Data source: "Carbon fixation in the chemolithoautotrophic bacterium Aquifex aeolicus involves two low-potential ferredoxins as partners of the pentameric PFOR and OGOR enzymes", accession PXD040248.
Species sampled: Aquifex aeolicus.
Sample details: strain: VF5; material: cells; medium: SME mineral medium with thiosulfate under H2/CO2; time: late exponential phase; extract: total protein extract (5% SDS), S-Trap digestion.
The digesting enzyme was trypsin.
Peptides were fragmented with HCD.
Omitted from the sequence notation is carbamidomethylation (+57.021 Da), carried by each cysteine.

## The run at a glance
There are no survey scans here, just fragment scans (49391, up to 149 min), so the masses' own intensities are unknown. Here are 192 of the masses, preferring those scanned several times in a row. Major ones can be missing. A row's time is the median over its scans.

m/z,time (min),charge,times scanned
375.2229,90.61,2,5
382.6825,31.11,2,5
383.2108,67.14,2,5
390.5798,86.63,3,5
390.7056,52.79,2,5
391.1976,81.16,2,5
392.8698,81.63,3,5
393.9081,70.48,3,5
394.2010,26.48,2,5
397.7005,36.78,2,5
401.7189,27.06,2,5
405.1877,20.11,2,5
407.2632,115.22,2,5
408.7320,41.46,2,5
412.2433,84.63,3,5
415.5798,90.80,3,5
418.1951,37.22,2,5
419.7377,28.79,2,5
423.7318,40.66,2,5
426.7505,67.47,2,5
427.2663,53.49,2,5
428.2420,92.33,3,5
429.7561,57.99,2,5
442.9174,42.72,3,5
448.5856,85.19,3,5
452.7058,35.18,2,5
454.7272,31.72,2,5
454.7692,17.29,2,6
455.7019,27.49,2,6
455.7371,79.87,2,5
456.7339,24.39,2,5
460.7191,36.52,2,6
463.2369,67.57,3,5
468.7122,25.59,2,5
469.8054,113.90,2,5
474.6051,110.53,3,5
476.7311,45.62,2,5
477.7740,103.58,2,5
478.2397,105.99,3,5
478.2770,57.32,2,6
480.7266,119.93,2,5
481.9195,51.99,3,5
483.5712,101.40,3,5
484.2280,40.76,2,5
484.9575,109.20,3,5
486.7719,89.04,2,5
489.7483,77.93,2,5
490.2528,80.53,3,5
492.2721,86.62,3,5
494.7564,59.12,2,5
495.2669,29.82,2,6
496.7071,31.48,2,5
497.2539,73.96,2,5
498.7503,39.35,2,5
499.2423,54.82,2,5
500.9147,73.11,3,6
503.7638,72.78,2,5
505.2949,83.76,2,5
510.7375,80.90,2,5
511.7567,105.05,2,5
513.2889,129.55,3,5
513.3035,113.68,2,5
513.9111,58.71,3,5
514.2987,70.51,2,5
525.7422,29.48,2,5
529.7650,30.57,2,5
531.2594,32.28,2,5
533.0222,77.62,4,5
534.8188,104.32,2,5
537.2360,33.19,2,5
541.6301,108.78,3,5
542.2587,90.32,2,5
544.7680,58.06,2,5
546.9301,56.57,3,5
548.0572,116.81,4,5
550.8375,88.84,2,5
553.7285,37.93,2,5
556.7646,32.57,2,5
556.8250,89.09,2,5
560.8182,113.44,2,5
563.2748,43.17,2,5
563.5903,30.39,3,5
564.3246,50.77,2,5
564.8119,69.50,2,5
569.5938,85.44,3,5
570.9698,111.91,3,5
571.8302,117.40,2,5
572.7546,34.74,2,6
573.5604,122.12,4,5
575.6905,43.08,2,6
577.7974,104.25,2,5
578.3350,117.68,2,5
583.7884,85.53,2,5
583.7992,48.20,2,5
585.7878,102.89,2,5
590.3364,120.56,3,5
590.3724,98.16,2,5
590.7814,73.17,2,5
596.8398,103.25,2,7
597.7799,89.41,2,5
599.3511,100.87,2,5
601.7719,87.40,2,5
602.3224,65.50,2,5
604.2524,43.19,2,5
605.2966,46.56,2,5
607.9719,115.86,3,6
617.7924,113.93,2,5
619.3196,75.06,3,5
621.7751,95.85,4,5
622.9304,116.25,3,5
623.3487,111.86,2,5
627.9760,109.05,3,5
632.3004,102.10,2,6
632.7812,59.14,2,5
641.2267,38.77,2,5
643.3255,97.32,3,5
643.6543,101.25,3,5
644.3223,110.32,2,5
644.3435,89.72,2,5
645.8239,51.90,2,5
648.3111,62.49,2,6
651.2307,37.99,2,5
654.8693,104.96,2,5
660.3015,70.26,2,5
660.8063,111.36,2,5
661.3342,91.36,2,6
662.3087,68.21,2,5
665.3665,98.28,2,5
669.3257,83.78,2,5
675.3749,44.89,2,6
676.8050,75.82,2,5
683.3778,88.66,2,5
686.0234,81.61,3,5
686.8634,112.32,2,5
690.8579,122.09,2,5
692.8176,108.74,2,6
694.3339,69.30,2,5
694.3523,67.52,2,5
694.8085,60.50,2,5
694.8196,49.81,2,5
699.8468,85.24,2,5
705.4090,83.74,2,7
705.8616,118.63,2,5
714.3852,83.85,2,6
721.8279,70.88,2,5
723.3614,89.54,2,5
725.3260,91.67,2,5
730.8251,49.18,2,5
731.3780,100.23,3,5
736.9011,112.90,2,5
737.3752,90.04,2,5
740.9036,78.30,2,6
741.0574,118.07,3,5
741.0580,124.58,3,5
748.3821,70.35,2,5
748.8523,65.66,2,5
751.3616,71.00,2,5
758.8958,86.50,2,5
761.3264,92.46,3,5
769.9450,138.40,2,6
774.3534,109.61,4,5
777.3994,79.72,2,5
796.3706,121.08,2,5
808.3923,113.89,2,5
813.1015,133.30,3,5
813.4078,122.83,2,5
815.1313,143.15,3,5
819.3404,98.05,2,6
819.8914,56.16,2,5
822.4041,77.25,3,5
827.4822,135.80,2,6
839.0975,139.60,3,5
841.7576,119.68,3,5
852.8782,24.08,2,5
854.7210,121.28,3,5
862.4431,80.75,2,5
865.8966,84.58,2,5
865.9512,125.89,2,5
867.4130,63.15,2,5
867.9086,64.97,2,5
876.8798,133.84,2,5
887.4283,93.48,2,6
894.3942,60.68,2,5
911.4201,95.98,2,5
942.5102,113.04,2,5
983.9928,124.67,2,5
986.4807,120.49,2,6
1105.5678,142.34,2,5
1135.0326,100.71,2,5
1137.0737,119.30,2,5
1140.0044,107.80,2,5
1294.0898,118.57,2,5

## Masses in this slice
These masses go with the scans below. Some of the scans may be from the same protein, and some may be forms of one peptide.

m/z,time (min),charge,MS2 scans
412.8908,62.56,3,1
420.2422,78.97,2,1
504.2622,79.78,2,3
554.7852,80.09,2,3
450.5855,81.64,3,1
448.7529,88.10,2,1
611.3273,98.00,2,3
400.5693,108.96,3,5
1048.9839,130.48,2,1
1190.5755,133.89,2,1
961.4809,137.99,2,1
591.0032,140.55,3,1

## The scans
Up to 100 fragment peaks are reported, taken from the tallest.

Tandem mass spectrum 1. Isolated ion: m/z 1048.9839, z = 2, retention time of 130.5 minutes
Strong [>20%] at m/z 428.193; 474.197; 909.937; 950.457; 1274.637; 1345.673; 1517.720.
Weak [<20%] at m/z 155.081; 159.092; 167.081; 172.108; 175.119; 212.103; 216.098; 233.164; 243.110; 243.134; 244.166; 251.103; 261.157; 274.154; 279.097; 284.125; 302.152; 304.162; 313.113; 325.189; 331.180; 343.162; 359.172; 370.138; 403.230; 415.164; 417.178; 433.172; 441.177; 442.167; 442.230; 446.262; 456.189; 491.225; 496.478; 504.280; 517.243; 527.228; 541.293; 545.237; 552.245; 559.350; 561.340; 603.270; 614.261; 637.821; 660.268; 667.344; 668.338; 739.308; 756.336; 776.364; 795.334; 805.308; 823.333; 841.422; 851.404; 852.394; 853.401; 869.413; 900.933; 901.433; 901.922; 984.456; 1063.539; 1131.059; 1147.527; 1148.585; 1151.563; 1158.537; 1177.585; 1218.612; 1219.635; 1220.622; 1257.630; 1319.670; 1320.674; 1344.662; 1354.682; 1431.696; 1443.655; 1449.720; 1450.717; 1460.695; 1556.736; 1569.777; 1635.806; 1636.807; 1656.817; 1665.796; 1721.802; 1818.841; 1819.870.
Best candidate: DYPGFGDAPNLPGEYTVER [very high, 99%]
Protein: AB hydrolase-1 domain-containing protein (aq_327, O66664)
Fragment matches:
int. PG 155.081
y1 175.119
int. PN 212.103
a2 251.103
b2 279.097
int. DAP 284.125
int. PGF 302.152
y2 304.162
int. PNL 325.189
int. PGFG 359.172
y3 403.230
b4-H2O 415.164
b4 433.172
int. PGFGD 474.197
y4 504.280
int. PGFGDA 545.237
y11²⁺ 637.821
y5 667.344
a8 795.334
b8-H2O 805.308
b8 823.333
y16-H2O²⁺ 852.394
y7 853.401
y17-H2O²⁺ 900.933
y17-NH3²⁺ 901.433
y17²⁺ 909.937
y8 950.457
y9 1063.539
y10 1177.585
y11 1274.637
y12 1345.673
y13 1460.695
y14 1517.720
y16 1721.802

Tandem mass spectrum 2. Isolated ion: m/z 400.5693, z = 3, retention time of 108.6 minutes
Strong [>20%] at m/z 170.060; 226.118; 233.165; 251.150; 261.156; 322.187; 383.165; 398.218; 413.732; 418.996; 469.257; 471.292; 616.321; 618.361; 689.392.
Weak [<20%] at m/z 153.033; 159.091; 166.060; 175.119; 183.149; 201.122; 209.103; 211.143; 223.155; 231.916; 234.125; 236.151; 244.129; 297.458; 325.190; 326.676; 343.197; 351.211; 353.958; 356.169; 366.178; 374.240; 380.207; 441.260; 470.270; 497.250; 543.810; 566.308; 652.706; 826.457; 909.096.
Best candidate: LFLHAFPLNK [very high, 99%]
Protein: AB hydrolase-1 domain-containing protein (aq_327, O66664)
Fragment matches:
int. PL-CO 183.149
int. HA 209.103
int. PL 211.143
int. LH-CO 223.155
a2 233.165
y4²⁺ 236.151
y2-NH3 244.129
int. LH 251.150
b2 261.156
int. LHA 322.187
int. HAF 356.169
b3 374.240
int. FLH 398.218
b7²⁺ 413.732
int. FLHA 469.257
b8²⁺ 470.270
y4 471.292
y9²⁺ 543.810
y5 618.361
y6 689.392
b7 826.457

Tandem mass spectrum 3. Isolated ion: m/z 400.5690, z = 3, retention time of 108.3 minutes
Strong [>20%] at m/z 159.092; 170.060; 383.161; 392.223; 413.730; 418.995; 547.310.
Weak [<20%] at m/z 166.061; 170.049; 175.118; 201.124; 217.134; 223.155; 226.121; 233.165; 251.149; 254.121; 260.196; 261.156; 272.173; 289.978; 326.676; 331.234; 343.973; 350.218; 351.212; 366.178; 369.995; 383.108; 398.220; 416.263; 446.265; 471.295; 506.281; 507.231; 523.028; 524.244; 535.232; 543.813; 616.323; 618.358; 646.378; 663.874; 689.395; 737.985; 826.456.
Same precursor as scan 2 and at about the same time. Shared peaks include scan 2's b2, b7, b7²⁺, y4, y5, y6 and y9²⁺.
Best candidate: LFLHAFPLNK [very high, 99%]
Protein: AB hydrolase-1 domain-containing protein (aq_327, O66664)
Fragment matches:
a2 233.165
b2 261.156
b7²⁺ 413.730
y4 471.295
y9²⁺ 543.813
y5 618.358
y6 689.395
b7 826.456

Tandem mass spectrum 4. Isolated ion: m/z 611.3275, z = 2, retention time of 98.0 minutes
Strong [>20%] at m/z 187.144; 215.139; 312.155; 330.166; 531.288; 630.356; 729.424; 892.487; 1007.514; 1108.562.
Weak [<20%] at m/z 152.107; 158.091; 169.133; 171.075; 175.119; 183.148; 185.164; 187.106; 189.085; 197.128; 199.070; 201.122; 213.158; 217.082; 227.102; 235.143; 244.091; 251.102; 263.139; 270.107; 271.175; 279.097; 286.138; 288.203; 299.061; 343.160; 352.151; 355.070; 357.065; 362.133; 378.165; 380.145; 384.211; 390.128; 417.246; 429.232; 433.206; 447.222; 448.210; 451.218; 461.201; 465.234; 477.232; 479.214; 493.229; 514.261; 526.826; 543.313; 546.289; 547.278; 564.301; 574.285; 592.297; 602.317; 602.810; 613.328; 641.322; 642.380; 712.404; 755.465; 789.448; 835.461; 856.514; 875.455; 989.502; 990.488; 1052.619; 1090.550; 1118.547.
Best candidate: LTDYVVNELR [very high, 99%]
Protein: AB hydrolase-1 domain-containing protein (aq_327, O66664)
Fragment matches:
y1-NH3 158.091
y1 175.119
a2 187.144
int. TD-CO 189.085
b2-H2O 197.128
int. TD-H2O 199.070
b2 215.139
int. TD 217.082
int. YV-CO 235.143
int. NE 244.091
int. DY-CO 251.102
int. YV 263.139
y2-NH3 271.175
int. DY 279.097
y2 288.203
b3-H2O 312.155
b3 330.166
int. VNE 343.160
int. TDY-H2O 362.133
int. DYV 378.165
int. TDY 380.145
y3 417.246
a4 465.234
int. DYVV 477.232
int. TDYV 479.214
b4 493.229
y4-NH3 514.261
y4 531.288
a5 564.301
b5-H2O 574.285
b5 592.297
prec-H2O²⁺ 602.317
prec-NH3²⁺ 602.810
y5-NH3 613.328
y5 630.356
y6-NH3 712.404
y6 729.424
y7-NH3 875.455
y7 892.487
y8-H2O 989.502
y8-NH3 990.488
y8 1007.514
y9-H2O 1090.550
y9 1108.562

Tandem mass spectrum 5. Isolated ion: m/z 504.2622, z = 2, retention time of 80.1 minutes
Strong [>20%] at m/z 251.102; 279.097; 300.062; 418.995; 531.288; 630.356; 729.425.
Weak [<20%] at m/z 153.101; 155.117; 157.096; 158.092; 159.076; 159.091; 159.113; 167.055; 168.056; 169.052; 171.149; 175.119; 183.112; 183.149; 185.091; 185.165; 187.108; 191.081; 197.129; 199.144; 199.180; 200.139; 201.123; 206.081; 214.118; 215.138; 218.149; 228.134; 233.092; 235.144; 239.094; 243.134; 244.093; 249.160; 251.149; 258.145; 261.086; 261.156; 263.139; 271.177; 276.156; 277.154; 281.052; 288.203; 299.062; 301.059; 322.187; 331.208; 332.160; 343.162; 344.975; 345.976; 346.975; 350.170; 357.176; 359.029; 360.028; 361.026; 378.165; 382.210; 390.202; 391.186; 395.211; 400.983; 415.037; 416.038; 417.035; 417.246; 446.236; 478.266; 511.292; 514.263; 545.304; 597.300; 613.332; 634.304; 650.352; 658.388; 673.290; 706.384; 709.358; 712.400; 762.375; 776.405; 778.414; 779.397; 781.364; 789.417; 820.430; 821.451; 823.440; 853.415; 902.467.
Compared with scan 4, the neutral mass is about 214.13 Da lighter. The peaks in common include scan 4's y1, y2, y3, y4, y5 and y6. Shifted by that mass: that scan's b4 to 279.097 (b2 here), b5 to 378.165 (b3 here).
Best candidate: DYVVNELR [very high, 99%]
Protein: AB hydrolase-1 domain-containing protein (aq_327, O66664)
Fragment matches:
y1-NH3 158.092
int. VV-CO 171.149
y1 175.119
int. VV 199.144
int. VN 214.118
int. EL-CO 215.138
int. YV-CO 235.144
int. EL 243.134
int. NE 244.093
a2 251.102
b2-H2O 261.086
int. YV 263.139
y2-NH3 271.177
b2 279.097
y2 288.203
int. VNE 343.162
a3 350.170
int. NEL 357.176
b3 378.165
y3 417.246
y4-NH3 514.263
y4 531.288
y5-NH3 613.332
y5 630.356
y6-NH3 712.400
y6 729.425

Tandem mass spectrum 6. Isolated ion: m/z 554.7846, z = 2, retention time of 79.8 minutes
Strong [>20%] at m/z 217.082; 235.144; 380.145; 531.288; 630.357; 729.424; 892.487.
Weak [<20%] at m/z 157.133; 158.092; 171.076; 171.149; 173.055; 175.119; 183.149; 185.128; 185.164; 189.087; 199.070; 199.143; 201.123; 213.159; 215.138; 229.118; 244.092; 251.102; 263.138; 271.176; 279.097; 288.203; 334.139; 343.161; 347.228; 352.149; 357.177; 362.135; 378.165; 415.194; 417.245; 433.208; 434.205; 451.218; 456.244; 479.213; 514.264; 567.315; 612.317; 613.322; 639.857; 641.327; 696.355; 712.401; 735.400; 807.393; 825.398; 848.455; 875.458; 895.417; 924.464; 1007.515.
Against scan 5, the neutral mass is about 101.04 Da heavier. Shared peaks include scan 5's y1, y2, y3, y4, y5 and y6. Moved by the same mass: scan 5's b2 to 380.145 (b3 here), b3 to 479.213 (b4 here).
Best candidate: TDYVVNELR [very high, 99%]
Protein: AB hydrolase-1 domain-containing protein (aq_327, O66664)
Fragment matches:
y1-NH3 158.092
int. VV-CO 171.149
y1 175.119
a2 189.087
b2-H2O 199.070
int. VV 199.143
b2 217.082
int. YV-CO 235.144
int. NE 244.092
int. DY-CO 251.102
int. YV 263.138
y2-NH3 271.176
int. DY 279.097
y2 288.203
int. VNE 343.161
a3 352.149
int. NEL 357.177
b3-H2O 362.135
int. DYV 378.165
b3 380.145
y3 417.245
a4 451.218
int. VNEL 456.244
b4 479.213
y4-NH3 514.264
y4 531.288
y5 630.357
y6-NH3 712.401
y6 729.424
y7-NH3 875.458
y7 892.487
y8 1007.515

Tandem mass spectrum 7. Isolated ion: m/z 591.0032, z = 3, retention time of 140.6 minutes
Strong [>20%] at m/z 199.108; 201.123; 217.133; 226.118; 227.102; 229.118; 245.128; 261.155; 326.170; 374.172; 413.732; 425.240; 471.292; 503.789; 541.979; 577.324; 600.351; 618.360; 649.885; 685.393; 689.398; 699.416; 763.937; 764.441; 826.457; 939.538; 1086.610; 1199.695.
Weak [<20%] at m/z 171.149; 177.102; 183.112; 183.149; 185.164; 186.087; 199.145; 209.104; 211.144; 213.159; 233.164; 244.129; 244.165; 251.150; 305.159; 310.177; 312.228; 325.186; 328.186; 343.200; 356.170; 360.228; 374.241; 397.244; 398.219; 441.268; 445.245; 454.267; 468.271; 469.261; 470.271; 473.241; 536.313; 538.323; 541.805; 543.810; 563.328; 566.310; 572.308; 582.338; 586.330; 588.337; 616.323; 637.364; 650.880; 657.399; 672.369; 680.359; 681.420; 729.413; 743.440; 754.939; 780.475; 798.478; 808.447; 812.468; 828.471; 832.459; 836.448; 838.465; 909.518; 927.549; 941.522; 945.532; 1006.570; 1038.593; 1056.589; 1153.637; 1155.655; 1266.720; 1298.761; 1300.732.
Against scan 2, the neutral mass is about 571.30 Da heavier. The peaks in common include scan 2's y4, y5, y6 and y9²⁺. Moved by the same mass: scan 2's b2 to 832.459 (b7 here).
Best candidate: FPEVVLFLHAFPLNK [very high, 99%]
Protein: AB hydrolase-1 domain-containing protein (aq_327, O66664)
Fragment matches:
int. VV-CO 171.149
int. PL-CO 183.149
int. VL-CO 185.164
int. PE-CO 199.108
int. VV 199.145
int. EV-CO 201.123
int. HA 209.104
int. PL 211.144
int. VL 213.159
a2 217.133
int. PE 227.102
int. EV 229.118
y2-NH3 244.129
b2 245.128
int. LH 251.150
y2 261.155
int. EVV-H2O 310.177
int. VVL 312.228
int. PLN 325.186
int. PEV 326.170
int. EVV 328.186
int. HAF 356.170
int. VLF 360.228
b3 374.172
y3 374.241
int. FLH 398.219
y7²⁺ 413.732
int. PEVV 425.240
int. EVVL 441.268
a4 445.245
y4-NH3 454.267
y8²⁺ 470.271
y4 471.292
b4 473.241
int. PEVVL 538.323
b9²⁺ 541.805
y14³⁺ 541.979
y9²⁺ 543.810
b5 572.308
b10²⁺ 577.324
y10²⁺ 600.351
y5 618.360
y11²⁺ 649.885
a6 657.399
y6-NH3 672.369
b6 685.393
y6 689.398
y12²⁺ 699.416
y13-H2O²⁺ 754.939
y13²⁺ 763.937
y13²⁺ isotope 764.441
y14²⁺ 812.468
y7 826.457
b7 832.459
y8 939.538
y9 1086.610
b10 1153.637
y10 1199.695
y11 1298.761

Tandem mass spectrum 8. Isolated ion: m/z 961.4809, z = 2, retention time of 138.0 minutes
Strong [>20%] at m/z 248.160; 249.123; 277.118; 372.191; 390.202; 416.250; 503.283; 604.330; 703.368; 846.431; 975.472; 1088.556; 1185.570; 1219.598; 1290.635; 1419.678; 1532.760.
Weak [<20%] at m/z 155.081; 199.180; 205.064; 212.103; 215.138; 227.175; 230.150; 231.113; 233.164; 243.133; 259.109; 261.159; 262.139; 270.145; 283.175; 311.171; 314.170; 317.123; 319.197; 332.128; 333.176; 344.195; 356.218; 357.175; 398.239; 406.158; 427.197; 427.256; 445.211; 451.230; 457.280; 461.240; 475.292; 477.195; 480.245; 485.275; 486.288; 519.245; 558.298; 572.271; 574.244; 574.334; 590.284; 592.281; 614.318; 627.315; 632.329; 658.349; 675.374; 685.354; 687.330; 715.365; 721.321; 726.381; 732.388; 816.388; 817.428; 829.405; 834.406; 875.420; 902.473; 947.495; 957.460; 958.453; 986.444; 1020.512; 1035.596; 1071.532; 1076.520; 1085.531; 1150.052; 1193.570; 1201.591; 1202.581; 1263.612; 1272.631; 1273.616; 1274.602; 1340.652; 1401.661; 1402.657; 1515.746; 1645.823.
Best candidate: EFLIEAMLENQTSPATK [very high, 99%]
Protein: AB hydrolase-1 domain-containing protein (aq_327, O66664)
Fragment matches:
int. LI-CO 199.180
int. IE-CO 215.138
int. LI 227.175
y2-H2O 230.150
int. FL-CO 233.164
int. IE 243.133
y2 248.160
a2 249.123
b2-H2O 259.109
int. FL 261.159
int. PAT 270.145
b2 277.118
int. IEA 314.170
y3 319.197
int. EAM 332.128
int. LIE 356.218
int. LEN 357.175
b3-H2O 372.191
b3 390.202
y4-H2O 398.239
y4 416.250
int. LIEA 427.256
int. IEAM 445.211
a4 475.292
b4-H2O 485.275
b4 503.283
y6 604.330
b5-H2O 614.318
b5 632.329
a6 675.374
b6-H2O 685.354
b6 703.368
y7-NH3 715.365
y7 732.388
b7-H2O 816.388
y8-NH3 829.405
b7 834.406
y8 846.431
b8 947.495
y9-H2O 957.460
y9-NH3 958.453
y9 975.472
y10-NH3 1071.532
y10 1088.556
y11-H2O 1201.591
y11-NH3 1202.581
y11 1219.598
y12-H2O 1272.631
y12-NH3 1273.616
y12 1290.635
b12-H2O 1401.661
b12-NH3 1402.657
b12 1419.678
y14-NH3 1515.746
y14 1532.760

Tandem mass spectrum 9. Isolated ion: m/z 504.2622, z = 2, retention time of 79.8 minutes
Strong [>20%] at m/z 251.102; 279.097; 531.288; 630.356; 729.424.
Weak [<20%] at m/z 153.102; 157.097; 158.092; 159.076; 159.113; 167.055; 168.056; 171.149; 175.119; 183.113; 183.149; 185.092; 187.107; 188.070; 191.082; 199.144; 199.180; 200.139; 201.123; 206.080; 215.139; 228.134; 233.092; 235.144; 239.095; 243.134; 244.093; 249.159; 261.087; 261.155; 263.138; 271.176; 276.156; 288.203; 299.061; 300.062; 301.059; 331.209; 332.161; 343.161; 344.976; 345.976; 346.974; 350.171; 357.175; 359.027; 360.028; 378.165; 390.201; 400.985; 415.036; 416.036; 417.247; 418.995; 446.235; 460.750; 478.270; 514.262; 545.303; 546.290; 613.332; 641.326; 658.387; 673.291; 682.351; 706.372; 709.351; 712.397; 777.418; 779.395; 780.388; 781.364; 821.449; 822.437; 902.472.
The same precursor as scan 5 and at about the same time. Recurring here: that scan's b2, b3, y1, y2, y3, y4, y5 and y6.
Best candidate: DYVVNELR [very high, 99%]
Protein: AB hydrolase-1 domain-containing protein (aq_327, O66664)
Fragment matches:
y1-NH3 158.092
int. VV-CO 171.149
y1 175.119
int. VV 199.144
int. EL-CO 215.139
int. YV-CO 235.144
int. EL 243.134
int. NE 244.093
a2 251.102
b2-H2O 261.087
int. YV 263.138
y2-NH3 271.176
b2 279.097
y2 288.203
int. VNE 343.161
a3 350.171
int. NEL 357.175
b3 378.165
y3 417.247
y4-NH3 514.262
y4 531.288
y5-NH3 613.332
y5 630.356
y6-NH3 712.397
y6 729.424

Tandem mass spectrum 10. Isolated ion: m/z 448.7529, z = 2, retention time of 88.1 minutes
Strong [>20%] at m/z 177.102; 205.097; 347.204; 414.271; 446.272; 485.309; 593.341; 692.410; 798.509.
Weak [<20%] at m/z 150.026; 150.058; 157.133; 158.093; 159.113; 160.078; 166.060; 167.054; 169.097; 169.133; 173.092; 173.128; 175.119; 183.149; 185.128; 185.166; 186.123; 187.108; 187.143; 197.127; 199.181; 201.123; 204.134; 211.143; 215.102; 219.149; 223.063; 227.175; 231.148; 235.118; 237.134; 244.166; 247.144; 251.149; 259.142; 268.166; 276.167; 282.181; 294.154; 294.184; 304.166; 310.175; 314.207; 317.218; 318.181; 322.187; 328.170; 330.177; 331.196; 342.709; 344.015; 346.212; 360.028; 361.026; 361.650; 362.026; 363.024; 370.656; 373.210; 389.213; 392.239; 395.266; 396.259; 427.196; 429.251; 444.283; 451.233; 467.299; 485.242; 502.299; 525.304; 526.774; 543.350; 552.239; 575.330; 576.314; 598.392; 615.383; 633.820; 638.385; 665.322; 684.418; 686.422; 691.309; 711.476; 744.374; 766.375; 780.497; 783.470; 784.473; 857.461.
Best candidate: GFVFVATR [very high, 99%]
Protein: AB hydrolase-1 domain-containing protein (aq_327, O66664)
Fragment matches:
y1-NH3 158.093
int. AT 173.092
y1 175.119
a2 177.102
b2 205.097
int. FV-CO 219.149
int. FV 247.144
y2-NH3 259.142
y2 276.167
b3 304.166
int. FVA 318.181
y3-NH3 330.177
int. VFV 346.212
y3 347.204
y4 446.272
b4 451.233
y5-H2O 575.330
y5-NH3 576.314
y5 593.341
y6 692.410

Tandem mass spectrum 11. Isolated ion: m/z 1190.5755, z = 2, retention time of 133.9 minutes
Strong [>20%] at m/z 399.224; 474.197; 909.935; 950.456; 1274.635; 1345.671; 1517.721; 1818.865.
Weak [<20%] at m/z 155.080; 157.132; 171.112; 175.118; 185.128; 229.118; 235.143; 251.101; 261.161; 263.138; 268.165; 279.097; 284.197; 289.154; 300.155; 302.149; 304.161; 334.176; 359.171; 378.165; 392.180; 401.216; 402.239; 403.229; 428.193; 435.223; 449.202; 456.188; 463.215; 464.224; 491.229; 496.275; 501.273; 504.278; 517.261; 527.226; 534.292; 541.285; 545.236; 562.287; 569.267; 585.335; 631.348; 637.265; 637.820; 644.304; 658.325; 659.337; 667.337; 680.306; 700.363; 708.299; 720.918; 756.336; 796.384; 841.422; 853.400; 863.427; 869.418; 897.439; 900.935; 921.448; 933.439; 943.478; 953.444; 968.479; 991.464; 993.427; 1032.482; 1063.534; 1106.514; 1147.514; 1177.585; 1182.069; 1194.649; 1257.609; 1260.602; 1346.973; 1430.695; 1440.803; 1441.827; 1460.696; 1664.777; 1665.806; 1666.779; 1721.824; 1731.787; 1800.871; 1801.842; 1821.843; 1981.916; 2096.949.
Relative to scan 1, this peptide measures about 283.18 Da heavier. The peaks in common include scan 1's y10, y11, y11²⁺, y12, y13, y14, y16 and y17²⁺. Moved by the same mass: scan 1's b2 to 562.287 (b5 here), b8 to 1106.514 (b11 here).
Best candidate: VALDYPGFGDAPNLPGEYTVER [very high, 99%]
Protein: AB hydrolase-1 domain-containing protein (aq_327, O66664)
Fragment matches:
int. PG 155.080
int. AL-CO 157.132
b2 171.112
y1 175.118
int. AL 185.128
int. LD 229.118
int. DY-CO 251.101
int. LPG 268.165
int. DY 279.097
b3 284.197
int. ALD 300.155
int. PGF 302.149
y2 304.161
int. PGFG 359.171
int. LDY 392.180
b4 399.224
y3 403.229
int. ALDY 463.215
int. PGFGD 474.197
y4 504.278
a5 534.292
int. PGFGDA 545.236
b5 562.287
a6 631.348
y11²⁺ 637.820
b6 659.337
y5 667.337
y6 796.384
y7 853.400
b8 863.427
y17-H2O²⁺ 900.935
y17²⁺ 909.935
y8-NH3 933.439
y8 950.456
y18²⁺ 991.464
y9 1063.534
b11 1106.514
y10 1177.585
prec-NH3²⁺ 1182.069
y11-NH3 1257.609
y11 1274.635
y12 1345.671
b14 1430.695
y13 1460.696
y14 1517.721
y15 1664.777
y16 1721.824
y17-H2O 1800.871
y17-NH3 1801.842
y17 1818.865
y18 1981.916
y19 2096.949

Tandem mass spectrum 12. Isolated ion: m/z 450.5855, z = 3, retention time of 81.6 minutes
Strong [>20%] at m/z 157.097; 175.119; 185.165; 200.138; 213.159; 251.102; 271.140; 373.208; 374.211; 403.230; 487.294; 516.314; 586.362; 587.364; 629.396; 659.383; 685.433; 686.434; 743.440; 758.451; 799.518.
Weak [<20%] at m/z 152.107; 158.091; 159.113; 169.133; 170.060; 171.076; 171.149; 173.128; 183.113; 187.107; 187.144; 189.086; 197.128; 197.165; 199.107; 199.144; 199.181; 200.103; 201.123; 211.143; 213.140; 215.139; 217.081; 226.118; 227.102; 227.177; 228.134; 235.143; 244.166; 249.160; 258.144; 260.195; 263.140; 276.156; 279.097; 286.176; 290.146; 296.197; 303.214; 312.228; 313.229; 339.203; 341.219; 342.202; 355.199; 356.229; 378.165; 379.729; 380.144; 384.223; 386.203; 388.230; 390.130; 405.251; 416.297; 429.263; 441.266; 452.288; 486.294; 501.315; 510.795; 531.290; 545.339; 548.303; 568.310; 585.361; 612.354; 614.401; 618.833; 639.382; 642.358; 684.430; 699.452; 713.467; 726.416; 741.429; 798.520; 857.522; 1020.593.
Compared with scan 4, the neutral mass is about 128.09 Da heavier. Shared peaks include scan 4's b2. Shifted by that mass: scan 4's y1 to 303.214 (y2 here), y2 to 416.297 (y3 here), y3 to 545.339 (y4 here), y4 to 659.383 (y5 here), y5 to 758.451 (y6 here).
Best candidate: LTDYVVNELRK [high, 90%]
Protein: AB hydrolase-1 domain-containing protein (aq_327, O66664)
Fragment matches:
a2 187.144
b2-H2O 197.128
y3-NH3²⁺ 200.138
b2 215.139
y2 303.214
y6²⁺ 379.729
y3 416.297
y7²⁺ 429.263
y8²⁺ 510.795
y4 545.339
y9²⁺ 568.310
y10²⁺ 618.833
y5-NH3 642.358
y5 659.383
y6-NH3 741.429
y6 758.451
y7 857.522

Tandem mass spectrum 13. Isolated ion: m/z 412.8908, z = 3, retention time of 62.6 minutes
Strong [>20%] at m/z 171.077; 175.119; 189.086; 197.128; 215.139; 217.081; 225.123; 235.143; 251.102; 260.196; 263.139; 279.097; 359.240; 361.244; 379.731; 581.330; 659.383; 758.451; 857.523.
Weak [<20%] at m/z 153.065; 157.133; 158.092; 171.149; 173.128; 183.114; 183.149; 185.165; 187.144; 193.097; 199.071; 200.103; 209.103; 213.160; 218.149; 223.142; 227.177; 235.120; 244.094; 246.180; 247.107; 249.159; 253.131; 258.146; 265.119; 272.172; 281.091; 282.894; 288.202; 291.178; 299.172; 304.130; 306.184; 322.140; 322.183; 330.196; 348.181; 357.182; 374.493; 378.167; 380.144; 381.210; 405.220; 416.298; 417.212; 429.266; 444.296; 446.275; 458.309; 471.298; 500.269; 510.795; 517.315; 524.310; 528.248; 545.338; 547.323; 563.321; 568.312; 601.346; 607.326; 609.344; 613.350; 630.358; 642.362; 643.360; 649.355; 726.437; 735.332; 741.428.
Against scan 12, this peptide measures about 113.08 Da lighter. Recurring here: scan 12's y4, y5, y6, y6²⁺, y7, y7²⁺, y8²⁺ and y9²⁺.
Best candidate: TDYVVNELRK [very high, 99%]
Protein: AB hydrolase-1 domain-containing protein (aq_327, O66664)
Fragment matches:
a2 189.086
b2-H2O 199.071
b2 217.081
y5²⁺ 330.196
int. DYV 378.167
y6²⁺ 379.731
b3 380.144
y3 416.298
y7²⁺ 429.266
y8²⁺ 510.795
y4 545.338
y9²⁺ 568.312
y5-NH3 642.362
y5 659.383
y6-NH3 741.428
y6 758.451
y7 857.523

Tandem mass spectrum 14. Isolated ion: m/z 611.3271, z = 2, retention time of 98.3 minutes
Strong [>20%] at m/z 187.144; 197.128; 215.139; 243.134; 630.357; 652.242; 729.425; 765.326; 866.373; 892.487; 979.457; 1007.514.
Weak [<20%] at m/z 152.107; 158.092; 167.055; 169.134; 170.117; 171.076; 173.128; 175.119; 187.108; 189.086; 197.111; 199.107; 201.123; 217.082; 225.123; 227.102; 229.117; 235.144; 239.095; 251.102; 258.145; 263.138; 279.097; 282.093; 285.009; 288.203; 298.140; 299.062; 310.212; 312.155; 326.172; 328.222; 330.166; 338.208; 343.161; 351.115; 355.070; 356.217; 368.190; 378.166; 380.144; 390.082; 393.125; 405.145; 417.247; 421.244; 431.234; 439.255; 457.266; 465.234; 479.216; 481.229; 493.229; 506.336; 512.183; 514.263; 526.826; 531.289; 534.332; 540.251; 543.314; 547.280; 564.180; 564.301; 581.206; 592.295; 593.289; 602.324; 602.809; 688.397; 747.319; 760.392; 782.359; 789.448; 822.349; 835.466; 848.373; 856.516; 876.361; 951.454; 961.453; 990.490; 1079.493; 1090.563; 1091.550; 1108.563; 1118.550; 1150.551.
Same precursor as scan 4 and at about the same time. The peaks in common include that scan's y2, y3, y4, y5, y6, y7, y8 and y9.
Best candidate: LTDYVVNELR [very high, 99%]
Protein: AB hydrolase-1 domain-containing protein (aq_327, O66664)
Fragment matches:
y1-NH3 158.092
y1 175.119
a2 187.144
int. TD-CO 189.086
b2-H2O 197.128
b2 215.139
int. TD 217.082
int. EL-H2O 225.123
int. YV-CO 235.144
int. EL 243.134
int. DY-CO 251.102
int. YV 263.138
int. DY 279.097
y2 288.203
b3-H2O 312.155
b3 330.166
int. VNE 343.161
int. DYV 378.166
int. TDY 380.144
y3 417.247
a4 465.234
int. TDYV 479.216
b4 493.229
y4-NH3 514.263
y4 531.289
a5 564.301
b5 592.295
prec-H2O²⁺ 602.324
prec-NH3²⁺ 602.809
y5 630.357
y6 729.425
y7 892.487
y8-NH3 990.490
y8 1007.514
y9 1108.563

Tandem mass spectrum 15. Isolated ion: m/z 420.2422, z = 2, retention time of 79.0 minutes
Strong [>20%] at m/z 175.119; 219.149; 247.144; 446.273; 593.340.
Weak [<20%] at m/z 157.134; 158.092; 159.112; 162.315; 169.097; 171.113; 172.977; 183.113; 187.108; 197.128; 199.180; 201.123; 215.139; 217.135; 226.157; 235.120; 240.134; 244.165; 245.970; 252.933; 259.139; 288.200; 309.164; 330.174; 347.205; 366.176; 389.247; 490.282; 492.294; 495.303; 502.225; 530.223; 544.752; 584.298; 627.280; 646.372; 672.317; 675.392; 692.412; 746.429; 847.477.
Relative to scan 10, the neutral mass is about 57.02 Da lighter. Shared peaks include that scan's y1, y3, y4, y5 and y6. Shifted by that mass: that scan's b3 to 247.144 (b2 here).
Best candidate: FVFVATR [very high, 99%]
Protein: AB hydrolase-1 domain-containing protein (aq_327, O66664)
Fragment matches:
y1-NH3 158.092
int. VA 171.113
y1 175.119
a2 219.149
b2 247.144
y2-NH3 259.139
y3-NH3 330.174
y3 347.205
y4 446.273
y5 593.340
y6 692.412

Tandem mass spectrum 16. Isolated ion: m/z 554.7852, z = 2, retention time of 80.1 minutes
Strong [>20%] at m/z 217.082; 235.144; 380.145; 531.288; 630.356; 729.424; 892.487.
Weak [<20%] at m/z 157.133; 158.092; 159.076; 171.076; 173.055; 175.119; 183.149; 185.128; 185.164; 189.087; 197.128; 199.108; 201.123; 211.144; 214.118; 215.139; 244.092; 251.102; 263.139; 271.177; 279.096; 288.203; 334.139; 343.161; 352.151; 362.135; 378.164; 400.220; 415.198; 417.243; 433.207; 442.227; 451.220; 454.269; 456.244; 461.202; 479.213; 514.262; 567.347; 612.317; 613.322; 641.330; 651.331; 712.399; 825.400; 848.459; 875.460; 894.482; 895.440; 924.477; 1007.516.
The same precursor as scan 6 and at about the same time. Shared peaks include scan 6's y1, y2, y3, y4, y5, y6, y7 and y8.
Best candidate: TDYVVNELR [very high, 99%]
Protein: AB hydrolase-1 domain-containing protein (aq_327, O66664)
Fragment matches:
y1-NH3 158.092
y1 175.119
a2 189.087
int. VN 214.118
b2 217.082
int. YV-CO 235.144
int. NE 244.092
int. DY-CO 251.102
int. YV 263.139
y2-NH3 271.177
int. DY 279.096
y2 288.203
int. VNE 343.161
a3 352.151
b3-H2O 362.135
int. DYV 378.164
b3 380.145
y3-NH3 400.220
y3 417.243
int. VVNE 442.227
a4 451.220
int. VNEL 456.244
b4-H2O 461.202
b4 479.213
y4-NH3 514.262
y4 531.288
y5 630.356
y6-NH3 712.399
y6 729.424
y7-NH3 875.460
y7 892.487
y8 1007.516

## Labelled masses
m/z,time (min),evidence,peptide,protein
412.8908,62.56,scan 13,TDYVVNELRK,AB hydrolase-1 domain-containing protein (O66664)
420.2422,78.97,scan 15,FVFVATR,AB hydrolase-1 domain-containing protein (O66664)
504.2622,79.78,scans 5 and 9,DYVVNELR,AB hydrolase-1 domain-containing protein (O66664)
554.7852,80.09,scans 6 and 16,TDYVVNELR,AB hydrolase-1 domain-containing protein (O66664)
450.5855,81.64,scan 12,LTDYVVNELRK,AB hydrolase-1 domain-containing protein (O66664)
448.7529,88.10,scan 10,GFVFVATR,AB hydrolase-1 domain-containing protein (O66664)
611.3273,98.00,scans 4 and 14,LTDYVVNELR,AB hydrolase-1 domain-containing protein (O66664)
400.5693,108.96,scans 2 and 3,LFLHAFPLNK,AB hydrolase-1 domain-containing protein (O66664)
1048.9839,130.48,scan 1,DYPGFGDAPNLPGEYTVER,AB hydrolase-1 domain-containing protein (O66664)
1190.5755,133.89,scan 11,VALDYPGFGDAPNLPGEYTVER,AB hydrolase-1 domain-containing protein (O66664)
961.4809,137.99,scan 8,EFLIEAMLENQTSPATK,AB hydrolase-1 domain-containing protein (O66664)
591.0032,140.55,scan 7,FPEVVLFLHAFPLNK,AB hydrolase-1 domain-containing protein (O66664)

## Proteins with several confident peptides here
- Scans 1, 2, 3, 4, 5, 6, 7, 8, 9, 10, 11, 12, 13, 14, 15 and 16: 12 peptides of AB hydrolase-1 domain-containing protein (aq_327, O66664). These scans cover residues 6-20, 38-70, 101-108 and 133-149 of its 256 residues.